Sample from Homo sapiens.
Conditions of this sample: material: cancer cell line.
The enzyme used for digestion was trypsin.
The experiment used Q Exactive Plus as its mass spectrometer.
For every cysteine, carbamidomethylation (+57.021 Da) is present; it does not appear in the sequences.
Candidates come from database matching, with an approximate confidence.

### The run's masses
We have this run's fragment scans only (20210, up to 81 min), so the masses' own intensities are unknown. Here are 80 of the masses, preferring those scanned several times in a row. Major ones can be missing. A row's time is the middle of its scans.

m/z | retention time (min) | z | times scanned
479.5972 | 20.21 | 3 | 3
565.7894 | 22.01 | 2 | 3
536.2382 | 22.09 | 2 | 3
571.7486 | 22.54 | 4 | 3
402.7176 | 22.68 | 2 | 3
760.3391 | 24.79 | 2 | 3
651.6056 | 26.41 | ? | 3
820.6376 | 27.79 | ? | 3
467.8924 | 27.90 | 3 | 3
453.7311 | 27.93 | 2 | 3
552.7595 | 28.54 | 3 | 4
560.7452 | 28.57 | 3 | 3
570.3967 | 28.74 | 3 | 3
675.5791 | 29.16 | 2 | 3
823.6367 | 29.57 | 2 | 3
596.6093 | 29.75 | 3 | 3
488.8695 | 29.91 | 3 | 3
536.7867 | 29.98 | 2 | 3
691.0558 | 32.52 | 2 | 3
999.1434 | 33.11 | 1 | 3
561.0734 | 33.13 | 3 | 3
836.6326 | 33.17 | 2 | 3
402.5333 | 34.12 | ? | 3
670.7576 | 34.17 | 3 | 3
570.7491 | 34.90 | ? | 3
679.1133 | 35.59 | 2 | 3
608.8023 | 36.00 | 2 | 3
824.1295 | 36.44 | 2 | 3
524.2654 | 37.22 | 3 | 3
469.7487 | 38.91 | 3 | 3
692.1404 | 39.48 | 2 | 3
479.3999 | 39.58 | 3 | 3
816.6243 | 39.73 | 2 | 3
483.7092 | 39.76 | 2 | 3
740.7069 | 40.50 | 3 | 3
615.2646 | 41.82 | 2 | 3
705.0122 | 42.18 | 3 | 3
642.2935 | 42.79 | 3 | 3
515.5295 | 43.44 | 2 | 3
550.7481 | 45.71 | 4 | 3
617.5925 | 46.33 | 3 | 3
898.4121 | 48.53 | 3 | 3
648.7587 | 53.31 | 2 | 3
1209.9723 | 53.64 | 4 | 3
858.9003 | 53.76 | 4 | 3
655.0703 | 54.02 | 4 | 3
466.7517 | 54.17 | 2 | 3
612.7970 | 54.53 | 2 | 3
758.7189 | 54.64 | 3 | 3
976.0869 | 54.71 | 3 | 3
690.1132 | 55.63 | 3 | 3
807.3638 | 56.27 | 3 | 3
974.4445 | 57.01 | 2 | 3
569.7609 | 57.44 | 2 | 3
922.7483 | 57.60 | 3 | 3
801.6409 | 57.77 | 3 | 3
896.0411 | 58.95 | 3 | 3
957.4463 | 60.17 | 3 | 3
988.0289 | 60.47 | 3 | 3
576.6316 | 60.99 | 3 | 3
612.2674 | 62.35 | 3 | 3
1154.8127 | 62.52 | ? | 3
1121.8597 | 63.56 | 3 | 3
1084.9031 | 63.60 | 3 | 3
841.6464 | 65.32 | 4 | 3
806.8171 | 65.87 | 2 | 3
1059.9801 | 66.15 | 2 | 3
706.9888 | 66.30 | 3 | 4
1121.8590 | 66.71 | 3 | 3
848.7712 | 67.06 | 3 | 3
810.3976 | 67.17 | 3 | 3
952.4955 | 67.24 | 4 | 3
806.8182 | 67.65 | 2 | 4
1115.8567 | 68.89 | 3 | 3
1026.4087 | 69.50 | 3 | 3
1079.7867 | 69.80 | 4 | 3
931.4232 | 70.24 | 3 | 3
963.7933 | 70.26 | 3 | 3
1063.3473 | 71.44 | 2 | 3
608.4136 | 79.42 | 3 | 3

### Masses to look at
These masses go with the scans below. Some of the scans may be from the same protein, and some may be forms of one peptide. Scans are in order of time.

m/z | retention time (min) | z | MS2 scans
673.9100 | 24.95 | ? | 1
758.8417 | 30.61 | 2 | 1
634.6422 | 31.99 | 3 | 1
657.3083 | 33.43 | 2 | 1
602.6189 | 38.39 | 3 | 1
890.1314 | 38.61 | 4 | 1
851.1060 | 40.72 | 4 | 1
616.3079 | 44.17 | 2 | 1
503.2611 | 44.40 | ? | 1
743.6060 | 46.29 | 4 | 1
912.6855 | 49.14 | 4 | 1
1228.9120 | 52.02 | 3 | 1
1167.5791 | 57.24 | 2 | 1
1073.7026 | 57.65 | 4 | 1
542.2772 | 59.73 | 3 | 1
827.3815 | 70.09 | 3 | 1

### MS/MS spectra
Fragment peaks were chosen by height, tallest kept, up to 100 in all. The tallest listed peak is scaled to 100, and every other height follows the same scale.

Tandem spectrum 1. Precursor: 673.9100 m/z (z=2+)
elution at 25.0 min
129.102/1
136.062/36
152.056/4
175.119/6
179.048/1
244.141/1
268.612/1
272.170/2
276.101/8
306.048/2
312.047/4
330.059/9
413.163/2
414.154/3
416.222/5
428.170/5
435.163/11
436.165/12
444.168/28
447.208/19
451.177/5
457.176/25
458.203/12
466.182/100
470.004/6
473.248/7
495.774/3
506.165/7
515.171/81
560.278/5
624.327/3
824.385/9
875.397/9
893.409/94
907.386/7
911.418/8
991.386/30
Peak assignments:
175.119 y1 +R
272.170 y2 +P
624.327 b5
Proposed sequence: RRHSSILKPPR
Certainty: 90%
Source protein: Outer kinetochore KNL1 complex subunit KNL1 (KNL1, Q8NG31)

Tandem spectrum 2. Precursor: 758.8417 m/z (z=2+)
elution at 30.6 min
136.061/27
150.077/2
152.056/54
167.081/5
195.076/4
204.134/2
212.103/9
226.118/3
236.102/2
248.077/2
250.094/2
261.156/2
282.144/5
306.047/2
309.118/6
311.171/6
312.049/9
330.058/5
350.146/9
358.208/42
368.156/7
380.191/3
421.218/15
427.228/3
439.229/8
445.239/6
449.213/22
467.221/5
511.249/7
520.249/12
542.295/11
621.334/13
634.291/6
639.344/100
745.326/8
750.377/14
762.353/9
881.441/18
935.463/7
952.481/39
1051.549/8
Peak assignments:
204.134 y2 +GK
261.156 y3 +G
358.208 y4 +P
445.239 y5 +S
542.295 y6 +P
639.344 y7 +P
881.441 y9 +NQ
952.481 y10 +A
1051.549 y11 +V
427.228 y5-H2O
621.334 y7-H2O
311.171 y7-H2O(2+)
750.377 y8-NH3
935.463 y10-NH3
368.156 b4-H3PO4
467.221 b5-H3PO4
212.103 int PN
226.118 int QP
282.144 int PPS
Proposed sequence: SS(ph)PNVANQPPSPGGK
Certainty: 80%
Alternative assignments: S(ph)SPNVANQPPSPGGK 20%
Source protein: Afadin (AFDN, P55196)

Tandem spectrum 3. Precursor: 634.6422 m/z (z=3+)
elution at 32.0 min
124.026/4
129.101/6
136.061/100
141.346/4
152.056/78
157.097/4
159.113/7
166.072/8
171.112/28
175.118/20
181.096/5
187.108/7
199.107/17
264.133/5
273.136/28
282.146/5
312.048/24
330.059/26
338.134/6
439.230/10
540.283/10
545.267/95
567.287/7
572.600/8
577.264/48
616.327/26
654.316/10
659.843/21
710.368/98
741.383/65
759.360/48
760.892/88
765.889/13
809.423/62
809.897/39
Peak assignments:
175.118 y1 +R
545.267 y5
273.136 y5(2+)
741.383 y7 +PV
759.360 y14(2+)
187.108 b2 +VS
264.133 y5-H2O(2+)
616.327 y12-H3PO4(2+)
659.843 y13-H3PO4(2+)
710.368 y14-H3PO4(2+)
760.892 y15-H3PO4(2+)
809.423 b8-NH3
159.113 a2
171.112 int PT-CO
181.096 int PT-H2O
199.107 int PT
Proposed sequence: VSPTTSPRPAS(ph)PVPGSER
Certainty: 90%
Source protein: GAS2-like protein 1 (GAS2L1, Q99501)

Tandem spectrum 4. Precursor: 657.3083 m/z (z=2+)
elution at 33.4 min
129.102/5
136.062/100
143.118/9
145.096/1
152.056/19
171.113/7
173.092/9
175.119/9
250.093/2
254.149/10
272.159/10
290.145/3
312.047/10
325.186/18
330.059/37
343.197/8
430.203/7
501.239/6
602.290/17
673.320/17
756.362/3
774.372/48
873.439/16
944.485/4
Peak assignments:
175.119 y1 +R
290.145 y2 +D
171.113 b2 +AV
272.159 b3 +T
343.197 b4 +A
430.203 y4-H3PO4
501.239 y5-H3PO4
602.290 y6-H3PO4
673.320 y7-H3PO4
774.372 y8-H3PO4
873.439 y9-H3PO4
944.485 y10-H3PO4
254.149 b3-H2O
325.186 b4-H2O
143.118 a2
145.096 int TA-CO
173.092 int TA
Proposed sequence: AVTAVTATAAS(ph)DR
Certainty: 98%
Source protein: Hepatoma-derived growth factor-related protein 2 (HDGFL2, Q7Z4V5)

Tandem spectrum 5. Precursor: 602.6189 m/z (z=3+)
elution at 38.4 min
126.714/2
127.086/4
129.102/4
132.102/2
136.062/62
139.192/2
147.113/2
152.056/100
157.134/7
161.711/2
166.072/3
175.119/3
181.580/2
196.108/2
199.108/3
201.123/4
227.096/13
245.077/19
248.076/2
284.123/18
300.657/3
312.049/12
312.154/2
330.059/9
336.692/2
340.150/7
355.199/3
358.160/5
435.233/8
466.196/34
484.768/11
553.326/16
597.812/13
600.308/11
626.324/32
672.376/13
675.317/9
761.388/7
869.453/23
Peak assignments:
147.113 y1 +K
672.376 y6
336.692 y6(2+)
675.317 y13(2+)
245.077 b2 +ED
358.160 b3 +L
129.102 y1-H2O
869.453 y9-H3PO4
435.233 y9-H3PO4(2+)
484.768 y10-H3PO4(2+)
597.812 y12-H3PO4(2+)
626.324 y13-H3PO4(2+)
340.150 b3-H2O
284.123 int GPE
Proposed sequence: EDLVGPEVGAS(ph)PQSGRK
Certainty: 99%
Source protein: Ras-specific guanine nucleotide-releasing factor RalGPS2 (RALGPS2, Q86X27)

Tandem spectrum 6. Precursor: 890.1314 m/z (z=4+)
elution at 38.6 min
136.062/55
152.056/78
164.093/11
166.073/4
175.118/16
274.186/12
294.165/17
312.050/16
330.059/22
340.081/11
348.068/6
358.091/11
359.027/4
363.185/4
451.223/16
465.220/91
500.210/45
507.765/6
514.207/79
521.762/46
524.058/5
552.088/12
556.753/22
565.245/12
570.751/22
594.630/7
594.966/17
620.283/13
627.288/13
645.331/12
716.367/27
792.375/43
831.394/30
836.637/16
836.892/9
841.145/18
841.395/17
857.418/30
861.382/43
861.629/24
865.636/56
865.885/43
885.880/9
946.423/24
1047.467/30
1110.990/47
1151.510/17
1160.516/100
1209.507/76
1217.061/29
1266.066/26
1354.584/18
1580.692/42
Peak assignments:
175.118 y1 +R
274.186 y2 +V
645.331 y5 +NQE
716.367 y6 +A
831.394 y7 +D
946.423 y8 +D
1047.467 y9 +T
1354.584 y12 +GSY
1580.692 y14 +PE
1209.507 y21(2+)
1266.066 y22(2+) +L
294.165 b2 +RH
514.207 b8(2+)
570.751 b9(2+) +L
620.283 b10(2+) +V
841.395 b14(2+)
1110.990 y20-H3PO4(2+)
1160.516 y21-H3PO4(2+)
1217.061 y22-H3PO4(2+)
363.185 b3-H3PO4
565.245 b5-H3PO4
792.375 b7-H3PO4
465.220 b8-H3PO4(2+)
521.762 b9-H3PO4(2+)
865.636 precursor-H3PO4(4+)
885.880 precursor-NH3(4+)
865.885 precursor-H3PO4(4+) M+1
Proposed sequence: RHS(ph)SDINHLVTQGRES(ph)PEGSYTDDANQEVR
Certainty: 50%
Alternative assignments: RHSS(ph)DINHLVTQGRES(ph)PEGSYTDDANQEVR 45%
Source protein: Formin-binding protein 1-like (FNBP1L, Q5T0N5)

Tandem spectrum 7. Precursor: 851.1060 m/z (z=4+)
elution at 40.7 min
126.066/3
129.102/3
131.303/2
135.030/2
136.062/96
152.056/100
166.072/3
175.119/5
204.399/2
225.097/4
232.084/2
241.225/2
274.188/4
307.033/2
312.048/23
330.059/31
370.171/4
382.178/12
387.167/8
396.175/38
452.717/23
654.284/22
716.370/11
Peak assignments:
175.119 y1 +R
274.188 y2 +V
716.370 y6
225.097 b2 +HS
654.284 b6
396.175 b7(2+) +H
452.717 b8(2+) +L
387.167 b7-H2O(2+)
Proposed sequence: HSSDINHLVTQGRES(ph)PEGS(ph)YTDDANQEVR
Certainty: 25%
Alternative assignments: HSSDINHLVTQGRES(ph)PEGSYT(ph)DDANQEVR 20%; HSSDINHLVTQGRES(ph)PEGSY(ph)TDDANQEVR 15%; HSSDINHLVT(ph)QGRES(ph)PEGSYTDDANQEVR 10%; another sequence or form 30%
Source protein: Formin-binding protein 1-like (FNBP1L, Q5T0N5), if the peptide is right

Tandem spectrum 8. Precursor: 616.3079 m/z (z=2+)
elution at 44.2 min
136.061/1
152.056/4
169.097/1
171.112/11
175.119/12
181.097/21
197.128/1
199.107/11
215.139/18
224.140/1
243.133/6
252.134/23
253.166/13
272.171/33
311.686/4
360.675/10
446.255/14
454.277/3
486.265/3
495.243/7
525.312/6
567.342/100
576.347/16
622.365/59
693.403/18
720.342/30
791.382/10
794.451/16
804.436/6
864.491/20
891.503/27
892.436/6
Peak assignments:
175.119 y1 +R
272.171 y2 +P
720.342 y6
360.675 y6(2+)
791.382 y7 +A
495.243 y9(2+) +PT
243.133 b2 +LE
454.277 y4-H3PO4
525.312 y5-H3PO4
622.365 y6-H3PO4
311.686 y6-H3PO4(2+)
693.403 y7-H3PO4
794.451 y8-H3PO4
891.503 y9-H3PO4
446.255 y9-H3PO4(2+)
215.139 a2
169.097 int AP
171.112 int PT-CO
181.097 int PT-H2O
199.107 int PT
Proposed sequence: LEPTAPALS(ph)PR
Certainty: 99%
Source protein: LIM domain-containing protein ajuba (AJUBA, Q96IF1)

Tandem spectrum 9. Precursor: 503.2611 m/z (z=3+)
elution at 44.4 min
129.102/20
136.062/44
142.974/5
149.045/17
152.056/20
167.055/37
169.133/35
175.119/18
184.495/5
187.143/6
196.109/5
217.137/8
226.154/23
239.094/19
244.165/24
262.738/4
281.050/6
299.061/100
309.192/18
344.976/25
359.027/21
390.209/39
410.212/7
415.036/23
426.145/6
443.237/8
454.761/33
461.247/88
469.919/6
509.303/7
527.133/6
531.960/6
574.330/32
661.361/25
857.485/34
Peak assignments:
175.119 y1 +R
390.209 y3 +TN
461.247 y4 +A
574.330 y5 +I
661.361 y6 +S
857.485 y8 +PV
426.145 b3 +LMT(ph)
443.237 y4-H2O
217.137 a2
Proposed sequence: LMT(ph)PKPVSIATNR
Certainty: 99%
Source protein: Nuclear pore complex protein Nup153 (NUP153, P49790)

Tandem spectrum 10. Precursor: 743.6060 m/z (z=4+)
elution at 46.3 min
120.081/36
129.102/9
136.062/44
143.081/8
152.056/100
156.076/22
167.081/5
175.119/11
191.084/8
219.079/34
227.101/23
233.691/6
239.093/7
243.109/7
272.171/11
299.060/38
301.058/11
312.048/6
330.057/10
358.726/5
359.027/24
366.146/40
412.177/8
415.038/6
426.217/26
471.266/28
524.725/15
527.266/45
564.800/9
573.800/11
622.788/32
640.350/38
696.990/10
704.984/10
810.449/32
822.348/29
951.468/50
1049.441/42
Peak assignments:
175.119 y1 +R
426.217 y4 +GGH
527.266 y5 +T
640.350 y6 +L
810.449 y8 +GL
120.081 immonium F
Proposed sequence: DTTLIRHS(ph)PQPSPSSSFNEGLLTGGHR
Certainty: 20%
Alternative assignments: DT(ph)TLIRHSPQPSPSSSFNEGLLTGGHR 15%; DTTLIRHSPQPS(ph)PSSSFNEGLLTGGHR 10%; DTT(ph)LIRHSPQPSPSSSFNEGLLTGGHR 5%; another sequence or form 50%
Source protein: Angiomotin-like protein 2 (AMOTL2, Q9Y2J4), if the peptide is right

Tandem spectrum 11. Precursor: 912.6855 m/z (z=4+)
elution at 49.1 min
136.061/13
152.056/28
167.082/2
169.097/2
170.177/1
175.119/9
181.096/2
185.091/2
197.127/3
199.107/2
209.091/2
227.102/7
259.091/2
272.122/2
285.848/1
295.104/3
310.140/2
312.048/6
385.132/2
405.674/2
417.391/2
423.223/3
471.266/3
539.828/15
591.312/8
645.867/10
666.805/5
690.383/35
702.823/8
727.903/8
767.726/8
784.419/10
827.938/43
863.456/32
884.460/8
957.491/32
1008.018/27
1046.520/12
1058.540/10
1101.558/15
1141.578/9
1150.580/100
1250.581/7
Peak assignments:
175.119 y1 +R
539.828 y9(2+)
645.867 y11(2+) +PD
784.419 y13(2+) +NY
827.938 y14(2+) +S
863.456 y15(2+) +A
957.491 y17(2+) +ST
1008.018 y18(2+) +T
1058.540 y19(2+) +T
1150.580 y21(2+) +PS
295.104 b2 +IT(ph)
1141.578 y21-H2O(2+)
197.127 b2-H3PO4
423.223 b4-H3PO4
591.312 b6-H3PO4
690.383 b7-H3PO4
1250.581 b12-H3PO4
167.082 int PS-H2O
169.097 int PA
185.091 int PS
199.107 int PE-CO
209.091 int PE-H2O
227.102 int PE
259.091 int EE
Proposed sequence: IT(ph)PEPAVSNTEEPSTTSTASNYPDVLTRPSLHR
Certainty: 90%
Source protein: Nuclear pore complex protein Nup153 (NUP153, P49790)

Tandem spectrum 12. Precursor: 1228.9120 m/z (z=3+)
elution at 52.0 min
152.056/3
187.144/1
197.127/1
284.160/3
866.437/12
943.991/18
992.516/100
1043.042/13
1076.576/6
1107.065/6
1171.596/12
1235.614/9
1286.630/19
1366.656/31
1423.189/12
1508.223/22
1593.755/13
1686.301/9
Peak assignments:
866.437 y7
1076.576 y9 +PI
943.991 y16(2+)
992.516 y17(2+) +P
1043.042 y18(2+) +T
1107.065 y19(2+) +Q
1171.596 y20(2+) +E
1286.630 y22(2+) +TE
1366.656 y23(2+) +C
1423.189 y24(2+) +L
1593.755 y28-H3PO4(2+)
197.127 b2-H2O
284.160 b3-H2O
187.144 a2
Proposed sequence: ITSVS(ph)TGNLCTEEQTPPPRPEAYPIPTQTYTR
Certainty: 40%
Alternative assignments: ITSVST(ph)GNLCTEEQTPPPRPEAYPIPTQTYTR 30%; ITS(ph)VSTGNLCTEEQTPPPRPEAYPIPTQTYTR 10%; IT(ph)SVSTGNLCTEEQTPPPRPEAYPIPTQTYTR 5%
Source protein: Afadin (AFDN, P55196)

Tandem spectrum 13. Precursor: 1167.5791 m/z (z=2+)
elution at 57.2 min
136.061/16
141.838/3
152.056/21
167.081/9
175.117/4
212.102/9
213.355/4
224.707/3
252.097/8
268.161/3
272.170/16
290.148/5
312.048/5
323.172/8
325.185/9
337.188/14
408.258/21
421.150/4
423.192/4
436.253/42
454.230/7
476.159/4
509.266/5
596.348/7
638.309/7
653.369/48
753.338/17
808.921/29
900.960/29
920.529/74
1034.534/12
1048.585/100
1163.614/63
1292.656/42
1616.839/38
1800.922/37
Peak assignments:
175.117 y1 +R
272.170 y2 +P
596.348 y5 +PVQ
653.369 y6 +G
920.529 y9 +PAV
1048.585 y11 +GA
1163.614 y12 +N(deam)
1292.656 y13 +E
1616.839 y16 +PNL
808.921 y16(2+)
1800.922 y18 +PS
900.960 y18(2+)
1034.534 y21(2+) +PGL
421.150 b4
638.309 y13-NH3(2+)
323.172 b4-H3PO4
436.253 b5-H3PO4
212.102 int PN
325.185 int PNL
454.230 int PNLE
509.266 int PSPNL
Proposed sequence: VS(ph)PGLPSPNLEN(deam)GAPAVGPVQPR
Certainty: 90%
Source protein: LIM domain-containing protein 1 (LIMD1, Q9UGP4)

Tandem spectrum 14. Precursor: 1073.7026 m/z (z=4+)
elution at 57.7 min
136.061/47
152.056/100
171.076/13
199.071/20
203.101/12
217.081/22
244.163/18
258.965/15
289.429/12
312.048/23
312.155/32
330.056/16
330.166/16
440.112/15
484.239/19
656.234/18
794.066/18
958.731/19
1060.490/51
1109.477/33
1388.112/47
Peak assignments:
244.163 y2 +PK
1109.477 y19(2+)
217.081 b2 +ES
330.166 b3 +L
1060.490 y19-H3PO4(2+)
1388.112 y25-H3PO4(2+)
199.071 b2-H2O
312.155 b3-H2O
484.239 b5-H2O
656.234 int PGPCED
Proposed sequence: ESLATSEMSAFHQPGPCEDPSCLTHGDYYDNLSLAS(ph)PK
Certainty: 45%
Alternative assignments: ESLATSEMSAFHQPGPCEDPSCLTHGDYYDNLS(ph)LASPK 10%; another sequence or form 45%
Source protein: LIM domain-containing protein 1 (LIMD1, Q9UGP4), if the peptide is right

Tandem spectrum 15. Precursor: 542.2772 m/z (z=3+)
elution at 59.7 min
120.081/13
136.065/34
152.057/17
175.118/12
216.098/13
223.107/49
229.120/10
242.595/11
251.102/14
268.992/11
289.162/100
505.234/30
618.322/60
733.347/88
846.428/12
Peak assignments:
175.118 y1 +R
289.162 y2 +N
505.234 y4 +TD
618.322 y5 +L
733.347 y6 +D
846.428 y7 +L
251.102 b2 +SY
223.107 a2
216.098 int SQ
229.120 int LD
Proposed sequence: SYSQSILLDLTDNR
Certainty: 99%
Source protein: CD109 antigen (CD109, Q6YHK3)

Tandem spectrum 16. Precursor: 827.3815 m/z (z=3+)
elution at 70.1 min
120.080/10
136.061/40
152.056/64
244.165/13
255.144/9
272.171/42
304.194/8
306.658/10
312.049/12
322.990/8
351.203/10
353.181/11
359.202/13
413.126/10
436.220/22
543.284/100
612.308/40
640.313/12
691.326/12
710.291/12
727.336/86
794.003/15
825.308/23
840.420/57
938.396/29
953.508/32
Peak assignments:
272.171 y2 +PR
359.202 y3 +S
543.284 y5 +PS
710.291 y6 +S(ph)
825.308 y7 +D
938.396 y8 +L
640.313 b6
727.336 b7 +S
255.144 y2-NH3
612.308 y6-H3PO4
306.658 y6-H3PO4(2+)
840.420 y8-H3PO4
953.508 y9-H3PO4
436.220 b5-H2O
Proposed sequence: EGPLGWSSDGSLGSVLLDS(ph)PSSPR
Certainty: 90%
Source protein: LIM domain-containing protein 1 (LIMD1, Q9UGP4)

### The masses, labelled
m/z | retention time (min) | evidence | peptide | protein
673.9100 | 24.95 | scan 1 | RRHSSILKPPR | KNL1
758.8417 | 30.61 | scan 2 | SS(ph)PNVANQPPSPGGK (site uncertain) | AFDN
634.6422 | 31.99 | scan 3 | VSPTTSPRPAS(ph)PVPGSER | GAS2L1
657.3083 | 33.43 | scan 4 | AVTAVTATAAS(ph)DR | HDGFL2
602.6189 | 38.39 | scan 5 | EDLVGPEVGAS(ph)PQSGRK | RALGPS2
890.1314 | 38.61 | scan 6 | RHS(ph)SDINHLVTQGRES(ph)PEGSYTDDANQEVR (site uncertain) | FNBP1L
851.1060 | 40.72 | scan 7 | HSSDINHLVTQGRES(ph)PEGS(ph)YTDDANQEVR (only a guess) | FNBP1L, if the peptide is right
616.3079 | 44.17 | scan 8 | LEPTAPALS(ph)PR | AJUBA
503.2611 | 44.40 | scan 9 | LMT(ph)PKPVSIATNR | NUP153
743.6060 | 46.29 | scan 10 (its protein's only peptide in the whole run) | DTTLIRHS(ph)PQPSPSSSFNEGLLTGGHR (only a guess) | AMOTL2, if the peptide is right (rests on one peptide)
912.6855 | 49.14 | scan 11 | IT(ph)PEPAVSNTEEPSTTSTASNYPDVLTRPSLHR | NUP153
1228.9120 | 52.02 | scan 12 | ITSVS(ph)TGNLCTEEQTPPPRPEAYPIPTQTYTR (site uncertain) | AFDN
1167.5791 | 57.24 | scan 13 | VS(ph)PGLPSPNLEN(deam)GAPAVGPVQPR | LIMD1
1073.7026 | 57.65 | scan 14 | ESLATSEMSAFHQPGPCEDPSCLTHGDYYDNLSLAS(ph)PK (only a guess) | LIMD1, if the peptide is right
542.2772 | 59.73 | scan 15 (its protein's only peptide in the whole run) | SYSQSILLDLTDNR | CD109 (rests on one peptide)
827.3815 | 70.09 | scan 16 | EGPLGWSSDGSLGSVLLDS(ph)PSSPR | LIMD1

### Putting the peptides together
- Scans 2 and 12: 2 peptides of Afadin (AFDN, P55196). These scans cover residues 1172-1186 and 1197-1228 of its 1824 residues.
- Scans 9 and 11: 2 peptides of Nuclear pore complex protein Nup153 (NUP153, P49790). These scans cover residues 101-133 and 367-379 of its 1475 residues.
- Scans 13 and 16: 2 peptides of LIM domain-containing protein 1 (LIMD1, Q9UGP4). These scans cover residues 271-293 and 403-426 of its 676 residues. Scan 14 may belong here too.